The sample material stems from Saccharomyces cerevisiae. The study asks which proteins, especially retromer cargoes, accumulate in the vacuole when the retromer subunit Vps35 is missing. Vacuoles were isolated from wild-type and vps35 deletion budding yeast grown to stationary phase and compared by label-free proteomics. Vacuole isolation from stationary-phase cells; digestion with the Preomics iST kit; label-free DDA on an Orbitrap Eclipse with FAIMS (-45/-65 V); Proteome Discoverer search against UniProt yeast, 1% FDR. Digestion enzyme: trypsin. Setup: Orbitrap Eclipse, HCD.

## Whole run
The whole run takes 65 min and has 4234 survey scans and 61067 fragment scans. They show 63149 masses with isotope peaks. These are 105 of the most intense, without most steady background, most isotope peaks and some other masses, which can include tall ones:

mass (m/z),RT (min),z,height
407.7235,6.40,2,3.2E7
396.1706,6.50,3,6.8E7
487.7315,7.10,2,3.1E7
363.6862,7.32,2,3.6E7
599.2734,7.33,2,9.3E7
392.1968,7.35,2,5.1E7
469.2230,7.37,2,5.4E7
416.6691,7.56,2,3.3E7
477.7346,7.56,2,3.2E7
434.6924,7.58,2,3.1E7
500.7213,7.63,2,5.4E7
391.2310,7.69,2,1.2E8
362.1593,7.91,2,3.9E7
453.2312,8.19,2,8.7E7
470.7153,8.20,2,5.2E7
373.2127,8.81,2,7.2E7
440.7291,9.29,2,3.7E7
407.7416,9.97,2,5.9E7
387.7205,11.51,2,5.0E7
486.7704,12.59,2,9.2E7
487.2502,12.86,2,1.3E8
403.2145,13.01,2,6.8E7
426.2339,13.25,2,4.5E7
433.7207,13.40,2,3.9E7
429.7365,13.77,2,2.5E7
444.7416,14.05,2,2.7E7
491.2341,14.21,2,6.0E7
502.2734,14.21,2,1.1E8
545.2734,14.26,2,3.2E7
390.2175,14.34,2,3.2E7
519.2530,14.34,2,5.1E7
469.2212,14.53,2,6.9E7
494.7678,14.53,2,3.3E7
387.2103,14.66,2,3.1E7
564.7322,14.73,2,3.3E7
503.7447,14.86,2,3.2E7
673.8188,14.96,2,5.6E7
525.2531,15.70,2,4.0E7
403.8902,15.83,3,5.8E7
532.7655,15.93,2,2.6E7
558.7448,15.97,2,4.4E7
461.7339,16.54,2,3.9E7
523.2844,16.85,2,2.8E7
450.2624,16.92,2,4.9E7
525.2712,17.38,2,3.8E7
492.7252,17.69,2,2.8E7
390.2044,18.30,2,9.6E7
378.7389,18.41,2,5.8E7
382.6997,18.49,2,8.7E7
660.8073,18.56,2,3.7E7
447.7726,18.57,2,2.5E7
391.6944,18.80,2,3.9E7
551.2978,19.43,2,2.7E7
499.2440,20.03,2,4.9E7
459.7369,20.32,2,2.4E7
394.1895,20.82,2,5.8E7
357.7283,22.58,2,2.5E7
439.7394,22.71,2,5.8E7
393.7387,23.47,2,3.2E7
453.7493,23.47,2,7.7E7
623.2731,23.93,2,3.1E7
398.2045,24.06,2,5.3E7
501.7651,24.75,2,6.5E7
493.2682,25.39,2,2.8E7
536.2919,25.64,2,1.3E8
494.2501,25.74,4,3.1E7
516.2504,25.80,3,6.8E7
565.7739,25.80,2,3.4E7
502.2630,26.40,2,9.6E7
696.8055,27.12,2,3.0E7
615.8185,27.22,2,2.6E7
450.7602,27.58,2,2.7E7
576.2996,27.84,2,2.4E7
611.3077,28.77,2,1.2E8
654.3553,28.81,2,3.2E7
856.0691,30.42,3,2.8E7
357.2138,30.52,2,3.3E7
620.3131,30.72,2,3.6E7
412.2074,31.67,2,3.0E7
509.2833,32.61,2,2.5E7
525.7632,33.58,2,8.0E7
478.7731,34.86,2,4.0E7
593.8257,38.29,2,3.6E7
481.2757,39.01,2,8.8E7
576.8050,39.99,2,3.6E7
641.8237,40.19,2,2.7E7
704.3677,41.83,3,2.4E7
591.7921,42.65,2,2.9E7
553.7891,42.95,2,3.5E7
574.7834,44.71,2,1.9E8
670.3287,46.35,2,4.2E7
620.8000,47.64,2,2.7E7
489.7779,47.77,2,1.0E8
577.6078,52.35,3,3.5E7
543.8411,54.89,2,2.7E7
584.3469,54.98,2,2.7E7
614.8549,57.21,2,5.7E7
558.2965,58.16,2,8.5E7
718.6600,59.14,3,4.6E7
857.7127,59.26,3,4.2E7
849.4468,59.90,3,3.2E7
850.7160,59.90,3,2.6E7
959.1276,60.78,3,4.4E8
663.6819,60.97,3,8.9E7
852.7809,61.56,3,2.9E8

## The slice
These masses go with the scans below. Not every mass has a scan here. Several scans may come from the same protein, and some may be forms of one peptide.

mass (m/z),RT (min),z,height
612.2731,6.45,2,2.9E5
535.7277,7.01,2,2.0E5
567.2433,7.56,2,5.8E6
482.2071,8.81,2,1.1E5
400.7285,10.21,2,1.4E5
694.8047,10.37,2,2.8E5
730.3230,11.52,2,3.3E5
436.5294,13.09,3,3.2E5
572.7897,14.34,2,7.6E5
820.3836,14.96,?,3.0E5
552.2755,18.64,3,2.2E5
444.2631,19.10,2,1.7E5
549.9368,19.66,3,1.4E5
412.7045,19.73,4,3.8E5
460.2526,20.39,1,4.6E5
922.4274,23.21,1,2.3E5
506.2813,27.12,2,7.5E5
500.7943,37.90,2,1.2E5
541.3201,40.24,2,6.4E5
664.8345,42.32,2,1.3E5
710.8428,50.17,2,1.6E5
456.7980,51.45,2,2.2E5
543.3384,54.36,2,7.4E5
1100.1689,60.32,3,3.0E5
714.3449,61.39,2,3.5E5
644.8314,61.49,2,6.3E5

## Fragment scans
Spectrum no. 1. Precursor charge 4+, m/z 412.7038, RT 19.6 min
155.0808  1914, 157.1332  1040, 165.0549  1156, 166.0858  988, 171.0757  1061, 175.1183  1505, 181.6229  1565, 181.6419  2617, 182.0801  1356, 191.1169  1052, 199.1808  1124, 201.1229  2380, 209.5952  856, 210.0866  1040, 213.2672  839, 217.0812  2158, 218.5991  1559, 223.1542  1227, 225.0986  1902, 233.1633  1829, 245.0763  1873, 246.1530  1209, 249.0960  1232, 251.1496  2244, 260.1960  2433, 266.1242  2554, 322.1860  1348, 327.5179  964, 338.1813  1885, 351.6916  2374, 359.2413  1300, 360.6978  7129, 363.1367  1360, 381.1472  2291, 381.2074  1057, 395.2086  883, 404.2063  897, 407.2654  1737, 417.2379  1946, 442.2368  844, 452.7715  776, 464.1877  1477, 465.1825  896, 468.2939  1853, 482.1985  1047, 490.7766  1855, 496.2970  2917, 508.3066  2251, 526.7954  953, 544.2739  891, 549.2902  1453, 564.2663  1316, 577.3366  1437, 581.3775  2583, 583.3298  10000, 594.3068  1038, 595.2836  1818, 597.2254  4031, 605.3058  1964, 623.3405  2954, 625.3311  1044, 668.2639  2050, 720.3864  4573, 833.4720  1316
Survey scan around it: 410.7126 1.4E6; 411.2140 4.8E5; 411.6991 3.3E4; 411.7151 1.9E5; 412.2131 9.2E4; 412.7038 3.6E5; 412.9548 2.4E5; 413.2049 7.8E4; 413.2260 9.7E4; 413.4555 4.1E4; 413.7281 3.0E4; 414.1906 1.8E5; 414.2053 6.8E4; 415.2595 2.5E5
Candidates, best first:
1) HQDTDAFLHSHLAR (prob. 0.99)
Peak identities: 175.1183 y1+; 217.0812 internal DT; 223.1542 internal LH-CO; 225.0986 internal HS; 246.1530 y2+; 249.0960 b2-NH3+; 251.1496 internal LH; 266.1242 b2+; 322.1860 internal HLA; 327.5179 y8+++; 338.1813 internal LHS; 351.6916 y6-H2O++; 359.2413 y3+; 360.6978 y6++; 363.1367 b3-H2O+; 381.1472 b3+; 417.2379 y7++; 464.1877 b4-H2O+; 482.1985 b4+; 490.7766 y8++; 496.2970 y4+; 583.3298 y5+; 597.2254 b5+; 625.3311 y11-H2O++; 668.2639 b6+; 720.3864 y6+; 833.4720 y7+

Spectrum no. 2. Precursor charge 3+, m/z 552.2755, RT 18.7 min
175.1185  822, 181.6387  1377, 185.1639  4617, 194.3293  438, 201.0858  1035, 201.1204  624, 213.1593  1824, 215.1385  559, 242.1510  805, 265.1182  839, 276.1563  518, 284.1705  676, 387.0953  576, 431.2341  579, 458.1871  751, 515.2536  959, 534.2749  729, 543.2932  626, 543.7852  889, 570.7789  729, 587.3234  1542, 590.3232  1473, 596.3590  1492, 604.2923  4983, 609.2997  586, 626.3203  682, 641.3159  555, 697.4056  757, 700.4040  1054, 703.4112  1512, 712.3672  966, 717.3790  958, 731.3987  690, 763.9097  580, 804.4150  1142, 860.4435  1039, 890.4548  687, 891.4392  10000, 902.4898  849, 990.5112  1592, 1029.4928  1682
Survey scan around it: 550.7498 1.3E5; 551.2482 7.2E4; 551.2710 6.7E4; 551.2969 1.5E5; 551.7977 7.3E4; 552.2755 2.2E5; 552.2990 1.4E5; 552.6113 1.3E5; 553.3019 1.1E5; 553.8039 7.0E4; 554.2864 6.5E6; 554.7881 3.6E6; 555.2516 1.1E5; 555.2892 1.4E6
Candidates, best first:
1) IQQQQPGYADLEHK (prob. 0.90)
Peak identities: 242.1510 b2+; 284.1705 y2+; 515.2536 y9++; 570.7789 y10-NH3++; 609.2997 b5-NH3+; 626.3203 b5+; 641.3159 y5+; 712.3672 y6+; 1029.4928 y9+

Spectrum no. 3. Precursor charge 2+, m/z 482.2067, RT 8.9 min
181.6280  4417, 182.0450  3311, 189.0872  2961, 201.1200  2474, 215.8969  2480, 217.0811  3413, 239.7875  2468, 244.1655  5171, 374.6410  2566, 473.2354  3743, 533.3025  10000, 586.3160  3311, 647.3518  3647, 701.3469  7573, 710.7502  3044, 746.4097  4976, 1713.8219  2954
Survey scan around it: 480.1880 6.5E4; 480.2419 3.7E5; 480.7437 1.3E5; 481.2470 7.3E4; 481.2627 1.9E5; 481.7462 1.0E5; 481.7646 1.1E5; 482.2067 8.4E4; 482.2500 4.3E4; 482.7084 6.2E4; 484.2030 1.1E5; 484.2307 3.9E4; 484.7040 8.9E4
Candidates, best first:
1) DM(ox)DIDNPK (prob. 0.99)
Peak identities: 244.1655 y2+; 473.2354 y4+; 586.3160 y5+; 701.3469 y6+

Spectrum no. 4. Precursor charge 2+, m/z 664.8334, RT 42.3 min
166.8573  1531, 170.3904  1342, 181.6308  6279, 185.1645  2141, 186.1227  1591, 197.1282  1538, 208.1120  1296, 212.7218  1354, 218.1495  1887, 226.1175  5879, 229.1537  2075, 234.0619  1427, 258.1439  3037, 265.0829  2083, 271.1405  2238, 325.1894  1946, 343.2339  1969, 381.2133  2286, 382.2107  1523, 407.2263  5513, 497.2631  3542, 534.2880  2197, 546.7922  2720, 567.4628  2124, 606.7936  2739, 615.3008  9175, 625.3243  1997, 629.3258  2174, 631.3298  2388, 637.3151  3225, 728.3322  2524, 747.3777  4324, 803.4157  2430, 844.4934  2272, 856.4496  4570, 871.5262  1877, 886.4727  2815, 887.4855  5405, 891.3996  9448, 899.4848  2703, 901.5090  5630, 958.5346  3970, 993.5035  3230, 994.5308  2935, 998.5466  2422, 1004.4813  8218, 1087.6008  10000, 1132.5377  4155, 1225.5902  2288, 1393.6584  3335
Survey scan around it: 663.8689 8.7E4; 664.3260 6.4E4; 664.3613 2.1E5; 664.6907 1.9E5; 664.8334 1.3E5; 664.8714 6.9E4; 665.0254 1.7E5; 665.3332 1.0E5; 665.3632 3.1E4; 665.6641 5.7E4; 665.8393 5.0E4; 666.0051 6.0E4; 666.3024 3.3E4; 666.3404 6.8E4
Candidates, best first:
1) VPQIYENFYR (prob. 0.99)
Peak identities: 197.1282 b2+; 325.1894 b3+; 615.3008 y9++; 728.3322 y5+; 891.3996 y6+; 1004.4813 y7+; 1132.5377 y8+

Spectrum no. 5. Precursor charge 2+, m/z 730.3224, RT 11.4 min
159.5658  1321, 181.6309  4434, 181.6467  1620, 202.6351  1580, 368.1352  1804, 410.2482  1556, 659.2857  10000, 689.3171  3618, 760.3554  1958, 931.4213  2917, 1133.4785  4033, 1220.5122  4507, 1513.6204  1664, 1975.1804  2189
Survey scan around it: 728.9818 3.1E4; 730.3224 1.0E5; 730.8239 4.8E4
Candidates, best first:
1) AAPSSDGNAGDDNLR (prob. 0.90)
Peak identities: 659.2857 y13++; 689.3171 y6+; 760.3554 y7+; 931.4213 y9+; 1133.4785 y11+; 1220.5122 y12+

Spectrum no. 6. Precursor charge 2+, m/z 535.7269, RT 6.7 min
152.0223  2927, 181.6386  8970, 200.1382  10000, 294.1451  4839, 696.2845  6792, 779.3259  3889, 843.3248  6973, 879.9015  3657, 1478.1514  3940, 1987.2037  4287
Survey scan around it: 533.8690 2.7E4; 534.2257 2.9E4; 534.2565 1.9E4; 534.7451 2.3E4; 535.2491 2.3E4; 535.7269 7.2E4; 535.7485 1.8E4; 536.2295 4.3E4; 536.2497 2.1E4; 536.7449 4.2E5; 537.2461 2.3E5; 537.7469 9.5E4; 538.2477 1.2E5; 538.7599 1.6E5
Candidates, best first:
1) NLM(ox)TEGDM(ox)K (prob. 0.75)
Peak identities: 200.1382 a2+; 294.1451 y2+; 696.2845 y6+; 779.3259 y7-CH4SO+; 843.3248 y7+

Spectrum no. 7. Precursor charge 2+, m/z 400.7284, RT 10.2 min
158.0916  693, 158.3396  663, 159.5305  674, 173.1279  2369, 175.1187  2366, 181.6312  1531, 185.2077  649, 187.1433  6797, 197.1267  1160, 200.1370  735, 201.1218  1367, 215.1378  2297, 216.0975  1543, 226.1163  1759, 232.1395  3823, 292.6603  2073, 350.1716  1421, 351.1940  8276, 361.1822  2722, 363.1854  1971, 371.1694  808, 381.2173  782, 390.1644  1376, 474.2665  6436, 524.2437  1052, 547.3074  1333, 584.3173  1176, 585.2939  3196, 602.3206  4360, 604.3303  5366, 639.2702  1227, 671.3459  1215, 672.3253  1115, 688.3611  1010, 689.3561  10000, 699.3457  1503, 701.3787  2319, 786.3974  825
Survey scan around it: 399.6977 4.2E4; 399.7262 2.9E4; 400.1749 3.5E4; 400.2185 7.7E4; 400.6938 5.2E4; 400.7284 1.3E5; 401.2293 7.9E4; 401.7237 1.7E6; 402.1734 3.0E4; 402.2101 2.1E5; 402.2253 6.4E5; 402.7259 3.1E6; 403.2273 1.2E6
Candidates, best first:
1) VPGAISEK (prob. 0.95)
Peak identities: 197.1267 b2+; 226.1163 internal PGA; 351.1940 y7++; 363.1854 y3+; 547.3074 y5+; 604.3303 y6+; 701.3787 y7+

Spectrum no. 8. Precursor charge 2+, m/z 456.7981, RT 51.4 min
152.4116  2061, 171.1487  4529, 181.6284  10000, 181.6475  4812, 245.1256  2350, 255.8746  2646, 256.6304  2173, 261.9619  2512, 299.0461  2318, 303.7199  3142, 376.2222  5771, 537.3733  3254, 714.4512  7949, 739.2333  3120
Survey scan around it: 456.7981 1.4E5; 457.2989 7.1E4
Candidates, best first:
1) VVKPLPFL (prob. 0.45)
Peak identities: 171.1487 a2+; 376.2222 y3+; 537.3733 b5+; 714.4512 y6+

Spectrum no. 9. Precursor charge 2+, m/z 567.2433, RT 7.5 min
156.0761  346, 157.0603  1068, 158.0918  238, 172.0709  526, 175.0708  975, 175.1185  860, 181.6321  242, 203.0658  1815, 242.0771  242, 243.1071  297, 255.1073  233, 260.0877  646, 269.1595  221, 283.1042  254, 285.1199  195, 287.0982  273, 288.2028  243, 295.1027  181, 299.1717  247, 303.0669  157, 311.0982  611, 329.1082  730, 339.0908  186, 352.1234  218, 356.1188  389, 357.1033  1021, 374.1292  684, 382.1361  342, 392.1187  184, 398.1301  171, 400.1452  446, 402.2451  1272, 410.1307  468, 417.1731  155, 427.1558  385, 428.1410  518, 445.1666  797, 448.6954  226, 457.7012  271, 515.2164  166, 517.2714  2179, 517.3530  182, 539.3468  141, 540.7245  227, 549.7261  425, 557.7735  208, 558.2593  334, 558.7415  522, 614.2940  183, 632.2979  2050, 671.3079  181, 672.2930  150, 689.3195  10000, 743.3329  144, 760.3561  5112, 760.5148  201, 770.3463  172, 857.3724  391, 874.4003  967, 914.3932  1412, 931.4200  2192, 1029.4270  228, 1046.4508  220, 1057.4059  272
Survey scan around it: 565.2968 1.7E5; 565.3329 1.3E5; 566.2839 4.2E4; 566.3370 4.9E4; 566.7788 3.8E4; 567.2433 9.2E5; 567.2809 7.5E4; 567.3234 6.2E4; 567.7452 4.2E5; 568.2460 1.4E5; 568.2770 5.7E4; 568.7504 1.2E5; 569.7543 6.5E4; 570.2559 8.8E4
Against scan 5, the neutral mass is about 326.16 Da lighter. Recurring here: that scan's y6+, y7+ and y9+.
Candidates, best first:
1) SDGNAGDDNLR (prob. 0.99)
Peak identities: 158.0918 y1-NH3+; 172.0709 internal GN; 175.0708 a2+; 175.1185 y1+; 203.0658 b2+; 242.0771 b3-H2O+; 243.1071 internal GNA; 260.0877 b3+; 287.0982 internal DGN; 288.2028 y2+; 356.1188 b4-H2O+; 357.1033 b4-NH3+; 374.1292 b4+; 402.2451 y3+; 417.1731 a5+; 427.1558 b5-H2O+; 428.1410 b5-NH3+; 445.1666 b5+; 457.7012 y9-NH3++; 515.2164 y10-NH3++; 517.2714 y4+; 614.2940 y5-H2O+; 632.2979 y5+; 671.3079 y6-H2O+; 672.2930 y6-NH3+; 689.3195 y6+; 743.3329 y7-NH3+; 760.3561 y7+; 857.3724 y8-NH3+; 874.4003 y8+; 914.3932 y9-NH3+; 931.4200 y9+; 1029.4270 y10-NH3+; 1046.4508 y10+

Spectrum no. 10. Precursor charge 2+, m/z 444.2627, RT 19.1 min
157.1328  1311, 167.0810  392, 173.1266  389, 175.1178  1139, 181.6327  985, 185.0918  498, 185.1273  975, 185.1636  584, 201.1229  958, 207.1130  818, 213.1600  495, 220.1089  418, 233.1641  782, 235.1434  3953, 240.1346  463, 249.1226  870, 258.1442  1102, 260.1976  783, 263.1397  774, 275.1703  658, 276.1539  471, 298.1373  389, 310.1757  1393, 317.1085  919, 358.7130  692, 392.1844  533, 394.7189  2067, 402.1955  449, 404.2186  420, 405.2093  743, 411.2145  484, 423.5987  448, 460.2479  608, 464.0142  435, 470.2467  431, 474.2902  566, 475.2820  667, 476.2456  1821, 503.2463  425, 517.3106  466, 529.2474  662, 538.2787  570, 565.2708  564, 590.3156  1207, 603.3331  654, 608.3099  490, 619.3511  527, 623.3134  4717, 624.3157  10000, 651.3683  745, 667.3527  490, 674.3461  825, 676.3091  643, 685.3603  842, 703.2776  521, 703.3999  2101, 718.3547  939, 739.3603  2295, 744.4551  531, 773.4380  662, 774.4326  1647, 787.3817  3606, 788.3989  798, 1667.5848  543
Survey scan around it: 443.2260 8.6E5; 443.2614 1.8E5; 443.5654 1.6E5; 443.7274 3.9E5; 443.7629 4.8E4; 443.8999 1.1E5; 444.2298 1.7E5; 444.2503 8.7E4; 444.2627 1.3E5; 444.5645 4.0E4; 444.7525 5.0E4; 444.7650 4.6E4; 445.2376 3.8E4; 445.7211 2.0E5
Candidates, best first:
1) LAIDTVQK (prob. 0.90)
Peak identities: 157.1328 a2+; 185.1273 b2+; 258.1442 y2-NH3+; 275.1703 y2+; 475.2820 y4+; 590.3156 y5+; 703.3999 y6+; 774.4326 y7+

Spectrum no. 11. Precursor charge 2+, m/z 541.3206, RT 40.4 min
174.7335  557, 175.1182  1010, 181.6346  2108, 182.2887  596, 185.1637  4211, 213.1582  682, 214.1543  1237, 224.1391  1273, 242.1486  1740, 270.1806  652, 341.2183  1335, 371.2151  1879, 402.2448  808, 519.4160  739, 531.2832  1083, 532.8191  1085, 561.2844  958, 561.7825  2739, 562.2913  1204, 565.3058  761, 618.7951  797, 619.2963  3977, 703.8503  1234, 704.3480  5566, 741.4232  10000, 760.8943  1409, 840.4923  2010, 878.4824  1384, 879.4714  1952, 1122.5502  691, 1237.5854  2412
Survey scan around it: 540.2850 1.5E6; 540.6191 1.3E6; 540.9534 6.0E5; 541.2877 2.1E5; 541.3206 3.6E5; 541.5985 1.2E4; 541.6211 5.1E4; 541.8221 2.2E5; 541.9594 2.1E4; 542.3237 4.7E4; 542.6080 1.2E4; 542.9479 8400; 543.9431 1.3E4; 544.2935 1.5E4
Candidates, best first:
1) QLVPLELNR (prob. 0.99)
Peak identities: 175.1182 y1+; 185.1637 internal LV-CO; 213.1582 internal LV; 214.1543 a2+; 224.1391 b2-H2O+; 242.1486 b2+; 341.2183 b3+; 371.2151 y6++; 402.2448 y3+; 531.2832 y4+; 741.4232 y6+; 840.4923 y7+

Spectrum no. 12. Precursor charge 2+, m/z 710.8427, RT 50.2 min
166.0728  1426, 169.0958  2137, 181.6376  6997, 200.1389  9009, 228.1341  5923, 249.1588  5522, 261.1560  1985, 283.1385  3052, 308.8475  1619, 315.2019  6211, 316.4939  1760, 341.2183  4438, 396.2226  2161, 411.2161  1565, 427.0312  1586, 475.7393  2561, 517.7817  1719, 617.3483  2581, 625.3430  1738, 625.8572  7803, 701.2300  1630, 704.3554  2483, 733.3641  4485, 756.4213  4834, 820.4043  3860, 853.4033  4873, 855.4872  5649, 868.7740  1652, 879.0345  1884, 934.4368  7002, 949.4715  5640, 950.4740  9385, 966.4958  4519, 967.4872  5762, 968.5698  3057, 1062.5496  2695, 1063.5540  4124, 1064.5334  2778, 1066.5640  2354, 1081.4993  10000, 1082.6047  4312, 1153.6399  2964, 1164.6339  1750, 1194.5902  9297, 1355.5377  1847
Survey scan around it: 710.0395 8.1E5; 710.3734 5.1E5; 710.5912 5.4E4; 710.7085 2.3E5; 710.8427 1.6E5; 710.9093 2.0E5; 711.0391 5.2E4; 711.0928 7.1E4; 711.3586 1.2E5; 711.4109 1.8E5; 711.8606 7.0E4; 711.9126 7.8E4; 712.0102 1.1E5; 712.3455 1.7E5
Candidates, best first: no reliable match

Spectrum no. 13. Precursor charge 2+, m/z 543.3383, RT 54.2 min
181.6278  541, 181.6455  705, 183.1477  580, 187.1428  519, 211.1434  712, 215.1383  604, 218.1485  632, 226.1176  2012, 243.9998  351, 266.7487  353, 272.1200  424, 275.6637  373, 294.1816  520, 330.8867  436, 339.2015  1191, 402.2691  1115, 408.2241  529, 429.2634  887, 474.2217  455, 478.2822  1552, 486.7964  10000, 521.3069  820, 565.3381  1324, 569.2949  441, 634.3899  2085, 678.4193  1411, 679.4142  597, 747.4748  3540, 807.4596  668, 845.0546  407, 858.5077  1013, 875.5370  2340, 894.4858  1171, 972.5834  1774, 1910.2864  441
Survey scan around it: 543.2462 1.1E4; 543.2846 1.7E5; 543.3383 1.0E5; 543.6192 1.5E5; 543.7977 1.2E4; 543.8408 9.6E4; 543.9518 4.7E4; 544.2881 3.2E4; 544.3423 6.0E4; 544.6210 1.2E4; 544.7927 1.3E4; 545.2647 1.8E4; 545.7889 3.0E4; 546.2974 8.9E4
Candidates, best first:
1) IPQILLNFK (prob. 0.99)
Peak identities: 183.1477 a2+; 211.1434 b2+; 226.1176 internal PQ; 294.1816 y2+; 339.2015 b3+; 408.2241 y3+; 478.2822 y8-NH3++; 486.7964 y8++; 521.3069 y4+; 634.3899 y5+; 679.4142 internal PQILLN; 747.4748 y6+; 858.5077 y7-NH3+; 875.5370 y7+; 972.5834 y8+

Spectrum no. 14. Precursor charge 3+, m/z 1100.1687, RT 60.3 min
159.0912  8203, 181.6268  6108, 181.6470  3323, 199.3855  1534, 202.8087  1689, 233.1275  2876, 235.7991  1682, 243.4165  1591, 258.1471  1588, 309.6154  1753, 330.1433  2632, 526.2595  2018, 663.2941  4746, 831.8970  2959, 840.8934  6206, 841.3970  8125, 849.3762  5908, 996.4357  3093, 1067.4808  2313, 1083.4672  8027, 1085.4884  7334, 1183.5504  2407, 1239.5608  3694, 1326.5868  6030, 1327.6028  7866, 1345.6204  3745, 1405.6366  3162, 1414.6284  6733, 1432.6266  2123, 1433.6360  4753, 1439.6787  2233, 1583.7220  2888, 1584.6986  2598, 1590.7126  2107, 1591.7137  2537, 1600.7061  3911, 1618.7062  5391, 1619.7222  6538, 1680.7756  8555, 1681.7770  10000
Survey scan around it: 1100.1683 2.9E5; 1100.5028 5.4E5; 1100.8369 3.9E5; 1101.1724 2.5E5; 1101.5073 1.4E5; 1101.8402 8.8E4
Candidates, best first:
1) LSSEHPFASEPYSWPGSLSGVSFWTNGDEK (prob. 0.90)
Peak identities: 159.0912 immonium W; 258.1471 y2-H2O+; 663.2941 y6+; 831.8970 y16-H2O++; 840.8934 y16++; 841.3970 y16++ iso1; 849.3762 y7+; 996.4357 y8+; 1067.4808 b10-H2O+; 1083.4672 y9+; 1085.4884 b10+; 1239.5608 y11+; 1326.5868 y12+; 1327.6028 b12-H2O+; 1414.6284 b13-H2O+; 1432.6266 b13+; 1439.6787 y13+; 1583.7220 y15+; 1584.6986 y29-NH3++; 1590.7126 a14+; 1591.7137 a14+ iso1; 1600.7061 b14-H2O+; 1618.7062 b14+; 1619.7222 b14+ iso1; 1680.7756 y16+; 1681.7770 y16+ iso1

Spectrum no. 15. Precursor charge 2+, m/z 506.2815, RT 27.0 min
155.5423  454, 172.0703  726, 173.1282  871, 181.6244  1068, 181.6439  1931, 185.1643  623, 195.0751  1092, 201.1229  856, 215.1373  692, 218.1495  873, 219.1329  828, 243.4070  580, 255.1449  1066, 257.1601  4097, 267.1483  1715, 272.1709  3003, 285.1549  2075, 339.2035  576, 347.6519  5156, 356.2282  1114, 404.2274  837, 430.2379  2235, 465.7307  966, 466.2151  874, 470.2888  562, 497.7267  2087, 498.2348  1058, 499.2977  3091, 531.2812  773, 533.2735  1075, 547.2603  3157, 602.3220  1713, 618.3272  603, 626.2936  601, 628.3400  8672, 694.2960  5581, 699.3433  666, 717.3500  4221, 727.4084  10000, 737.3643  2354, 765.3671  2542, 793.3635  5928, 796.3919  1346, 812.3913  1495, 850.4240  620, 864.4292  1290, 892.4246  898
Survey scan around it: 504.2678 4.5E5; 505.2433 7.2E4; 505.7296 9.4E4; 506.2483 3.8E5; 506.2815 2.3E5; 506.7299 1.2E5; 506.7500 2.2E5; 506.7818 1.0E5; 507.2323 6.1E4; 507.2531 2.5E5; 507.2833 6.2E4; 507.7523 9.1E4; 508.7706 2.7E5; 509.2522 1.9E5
Candidates, best first:
1) GGGLVENIPR (prob. 0.99)
Peak identities: 172.0703 b3+; 255.1449 y2-NH3+; 257.1601 a4+; 272.1709 y2+; 285.1549 b4+; 499.2977 y4+; 628.3400 y5+; 727.4084 y6+

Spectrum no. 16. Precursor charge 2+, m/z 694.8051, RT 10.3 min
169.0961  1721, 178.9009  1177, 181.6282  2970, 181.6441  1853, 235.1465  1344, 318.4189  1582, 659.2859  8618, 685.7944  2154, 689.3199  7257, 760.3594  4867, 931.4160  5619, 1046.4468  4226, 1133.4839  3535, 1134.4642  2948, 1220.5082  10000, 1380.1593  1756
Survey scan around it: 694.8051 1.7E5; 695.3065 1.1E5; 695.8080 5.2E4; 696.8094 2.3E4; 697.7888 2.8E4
Relative to scan 5, the neutral mass is about 71.03 Da lighter. The peaks in common include that scan's y6+, y7+, y9+, y11+, y12+ and y13++.
Candidates, best first:
1) APSSDGNAGDDNLR (prob. 0.99)
Peak identities: 169.0961 b2+; 659.2859 y13++; 685.7944 parent-H2O++; 689.3199 y6+; 760.3594 y7+; 931.4160 y9+; 1046.4468 y10+; 1133.4839 y11+; 1220.5082 y12+

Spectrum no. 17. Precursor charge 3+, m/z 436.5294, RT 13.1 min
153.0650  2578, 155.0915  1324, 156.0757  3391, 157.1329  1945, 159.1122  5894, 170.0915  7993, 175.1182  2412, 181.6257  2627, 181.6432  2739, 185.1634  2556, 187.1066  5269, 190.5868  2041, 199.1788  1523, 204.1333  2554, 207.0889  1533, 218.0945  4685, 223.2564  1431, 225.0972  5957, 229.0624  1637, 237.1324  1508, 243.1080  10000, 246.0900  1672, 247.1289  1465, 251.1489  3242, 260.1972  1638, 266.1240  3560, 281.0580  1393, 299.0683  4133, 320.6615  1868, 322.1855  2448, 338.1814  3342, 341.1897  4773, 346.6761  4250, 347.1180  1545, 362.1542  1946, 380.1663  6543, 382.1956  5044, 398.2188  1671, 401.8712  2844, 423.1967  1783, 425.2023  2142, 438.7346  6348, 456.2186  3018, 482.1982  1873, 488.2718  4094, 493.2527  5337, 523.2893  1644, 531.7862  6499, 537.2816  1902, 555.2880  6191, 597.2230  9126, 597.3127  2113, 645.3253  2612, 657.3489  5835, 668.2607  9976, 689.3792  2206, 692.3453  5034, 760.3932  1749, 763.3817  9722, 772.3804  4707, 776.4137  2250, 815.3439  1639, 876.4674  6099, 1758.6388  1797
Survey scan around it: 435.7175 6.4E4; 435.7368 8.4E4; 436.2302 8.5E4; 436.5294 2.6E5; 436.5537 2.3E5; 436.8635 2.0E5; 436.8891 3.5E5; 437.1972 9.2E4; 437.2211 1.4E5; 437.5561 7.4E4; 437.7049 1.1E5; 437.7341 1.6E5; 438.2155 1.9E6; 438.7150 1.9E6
Compared with scan 1, this peptide measures about 340.22 Da lighter. The peaks in common include scan 1's b2+, b4+, b5+ and b6+. Shifted by that mass, divided by the ion's charge: scan 1's y4+ to 156.0757 (y1+ here), y5+ to 243.1080 (y2+ here), y6+ to 380.1663 (y3+ here), y6++ to 190.5868 (y3++ here), y7+ to 493.2527 (y4+ here).
Candidates, best first:
1) HQDTDAFLHSH (prob. 0.99)
Peak identities: 156.0757 y1+; 190.5868 y3++; 225.0972 y2-H2O+; 243.1080 y2+; 247.1289 y4++; 266.1240 b2+; 320.6615 y5++; 338.1814 internal LHS; 362.1542 y3-H2O+; 380.1663 y3+; 398.2188 internal FLH; 482.1982 b4+; 493.2527 y4+; 597.2230 b5+; 668.2607 b6+

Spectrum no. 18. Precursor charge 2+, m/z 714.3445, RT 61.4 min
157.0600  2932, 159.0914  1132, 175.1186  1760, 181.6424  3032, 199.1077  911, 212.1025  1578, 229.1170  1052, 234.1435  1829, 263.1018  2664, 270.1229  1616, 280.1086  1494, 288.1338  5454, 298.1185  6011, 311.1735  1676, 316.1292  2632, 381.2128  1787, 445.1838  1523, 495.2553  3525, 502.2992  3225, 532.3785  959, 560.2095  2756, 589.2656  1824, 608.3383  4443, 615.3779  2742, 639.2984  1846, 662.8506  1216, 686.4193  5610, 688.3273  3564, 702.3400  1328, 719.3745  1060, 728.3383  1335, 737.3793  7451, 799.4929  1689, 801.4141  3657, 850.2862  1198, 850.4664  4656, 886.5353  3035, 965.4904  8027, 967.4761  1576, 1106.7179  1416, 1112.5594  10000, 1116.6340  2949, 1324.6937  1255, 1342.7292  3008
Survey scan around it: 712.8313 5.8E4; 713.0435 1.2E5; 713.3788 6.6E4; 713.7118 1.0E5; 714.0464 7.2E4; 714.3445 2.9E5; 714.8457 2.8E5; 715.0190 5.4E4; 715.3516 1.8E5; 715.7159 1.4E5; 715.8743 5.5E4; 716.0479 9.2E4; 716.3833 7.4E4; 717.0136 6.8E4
Candidates, best first:
1) EWFDIELNFSK (prob. 0.99)
Peak identities: 159.0914 immonium W; 229.1170 internal DI; 234.1435 y2+; 263.1018 internal FD; 288.1338 a2+; 298.1185 b2-H2O+; 316.1292 b2+; 381.2128 y3+; 445.1838 b3-H2O+; 495.2553 y4+; 560.2095 b4-H2O+; 608.3383 y5+; 719.3745 y6-H2O+; 737.3793 y6+; 850.4664 y7+; 965.4904 y8+; 1112.5594 y9+

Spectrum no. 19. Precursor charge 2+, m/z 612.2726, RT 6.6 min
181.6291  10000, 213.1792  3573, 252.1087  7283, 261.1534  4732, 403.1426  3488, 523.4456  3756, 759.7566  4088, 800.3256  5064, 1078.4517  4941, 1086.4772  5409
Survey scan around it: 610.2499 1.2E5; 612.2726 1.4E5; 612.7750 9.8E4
Candidates, best first:
1) HNYQEQYNK (prob. 0.98)
Peak identities: 252.1087 b2+; 261.1534 y2+; 800.3256 b6+; 1086.4772 y8+

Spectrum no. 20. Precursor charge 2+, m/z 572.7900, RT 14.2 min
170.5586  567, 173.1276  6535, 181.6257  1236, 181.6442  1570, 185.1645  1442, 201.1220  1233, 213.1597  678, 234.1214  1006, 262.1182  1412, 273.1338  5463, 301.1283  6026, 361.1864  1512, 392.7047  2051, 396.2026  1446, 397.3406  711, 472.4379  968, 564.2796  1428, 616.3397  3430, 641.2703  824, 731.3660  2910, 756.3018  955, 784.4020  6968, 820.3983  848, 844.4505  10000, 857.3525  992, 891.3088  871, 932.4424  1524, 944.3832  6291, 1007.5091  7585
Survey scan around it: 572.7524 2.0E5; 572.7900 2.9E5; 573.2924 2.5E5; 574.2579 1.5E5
Candidates, best first:
1) HYLDTATAPR (prob. 0.90)
Peak identities: 273.1338 a2+; 301.1283 b2+; 396.2026 b3-H2O+; 564.2796 parent-NH3++; 616.3397 y6+; 731.3660 y7+; 844.4505 y8+; 1007.5091 y9+

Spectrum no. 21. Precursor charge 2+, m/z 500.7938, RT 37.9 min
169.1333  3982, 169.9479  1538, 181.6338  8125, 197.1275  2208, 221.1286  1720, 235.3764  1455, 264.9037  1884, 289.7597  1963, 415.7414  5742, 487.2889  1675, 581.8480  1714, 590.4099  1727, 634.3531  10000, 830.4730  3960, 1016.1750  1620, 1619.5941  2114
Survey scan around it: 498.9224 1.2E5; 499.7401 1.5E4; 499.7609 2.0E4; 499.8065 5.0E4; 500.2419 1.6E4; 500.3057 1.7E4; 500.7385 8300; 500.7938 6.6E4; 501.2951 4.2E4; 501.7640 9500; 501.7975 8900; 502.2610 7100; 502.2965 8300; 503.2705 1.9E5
Candidates, best first:
1) GIPVFGPSVK (prob. 0.90)
Peak identities: 169.1333 internal PV-CO; 197.1275 internal PV; 415.7414 y8++; 487.2889 y5+; 634.3531 y6+; 830.4730 y8+

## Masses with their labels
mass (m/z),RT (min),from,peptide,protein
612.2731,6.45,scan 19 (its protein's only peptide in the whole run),HNYQEQYNK,PAI3 (rests on one peptide)
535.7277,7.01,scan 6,NLM(ox)TEGDM(ox)K (uncertain),"SPT6, if the peptide is right"
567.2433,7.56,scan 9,SDGNAGDDNLR,YPQ1
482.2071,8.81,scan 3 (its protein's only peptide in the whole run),DM(ox)DIDNPK,RSC2 (rests on one peptide)
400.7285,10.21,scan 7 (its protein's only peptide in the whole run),VPGAISEK,RSA4 (rests on one peptide)
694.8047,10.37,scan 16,APSSDGNAGDDNLR,YPQ1
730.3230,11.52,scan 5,AAPSSDGNAGDDNLR,YPQ1
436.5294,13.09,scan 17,HQDTDAFLHSH,PMT4
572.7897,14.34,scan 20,HYLDTATAPR,QCR6
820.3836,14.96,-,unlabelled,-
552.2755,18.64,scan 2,IQQQQPGYADLEHK,QCR6
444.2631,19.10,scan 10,LAIDTVQK,SPT6
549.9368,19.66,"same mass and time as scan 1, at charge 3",HQDTDAFLHSHLAR,PMT4
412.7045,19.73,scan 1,HQDTDAFLHSHLAR,PMT4
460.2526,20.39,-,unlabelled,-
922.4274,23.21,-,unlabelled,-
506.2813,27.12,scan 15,GGGLVENIPR,ADE57
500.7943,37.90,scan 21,GIPVFGPSVK,ADE57
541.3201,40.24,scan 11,QLVPLELNR,YPQ1
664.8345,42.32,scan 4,VPQIYENFYR,YPQ1
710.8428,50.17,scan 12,unlabelled,-
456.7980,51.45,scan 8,VVKPLPFL (only a guess),"PMT4, if the peptide is right"
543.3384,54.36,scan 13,IPQILLNFK,YPQ1
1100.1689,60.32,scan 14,LSSEHPFASEPYSWPGSLSGVSFWTNGDEK,PMT4
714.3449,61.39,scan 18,EWFDIELNFSK,PMT4
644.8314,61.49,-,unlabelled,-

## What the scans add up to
- Scans 1, 14, 17 and 18: 4 peptides of Dolichyl-phosphate-mannose--protein mannosyltransferase 4 (PMT4, P46971). These scans cover residues 344-357, 559-588 and 752-762 of its 762 residues. Scan 8 may belong here too.
- Scans 2 and 20: 2 peptides of Cytochrome b-c1 complex subunit 6, mitochondrial (QCR6, P00127). These scans cover residues 107-120 and 132-141 of its 147 residues.
- Scans 4, 5, 9, 11, 13 and 16: 6 peptides of Vacuolar lysine transporter YPQ1 (YPQ1, Q12010). These scans cover residues 2-10, 30-39, 143-157 and 228-236 of its 308 residues.
- Scans 15 and 21: 2 peptides of Bifunctional purine biosynthetic protein ADE5,7 (ADE57, P07244). These scans cover residues 93-102 and 700-709 of its 802 residues.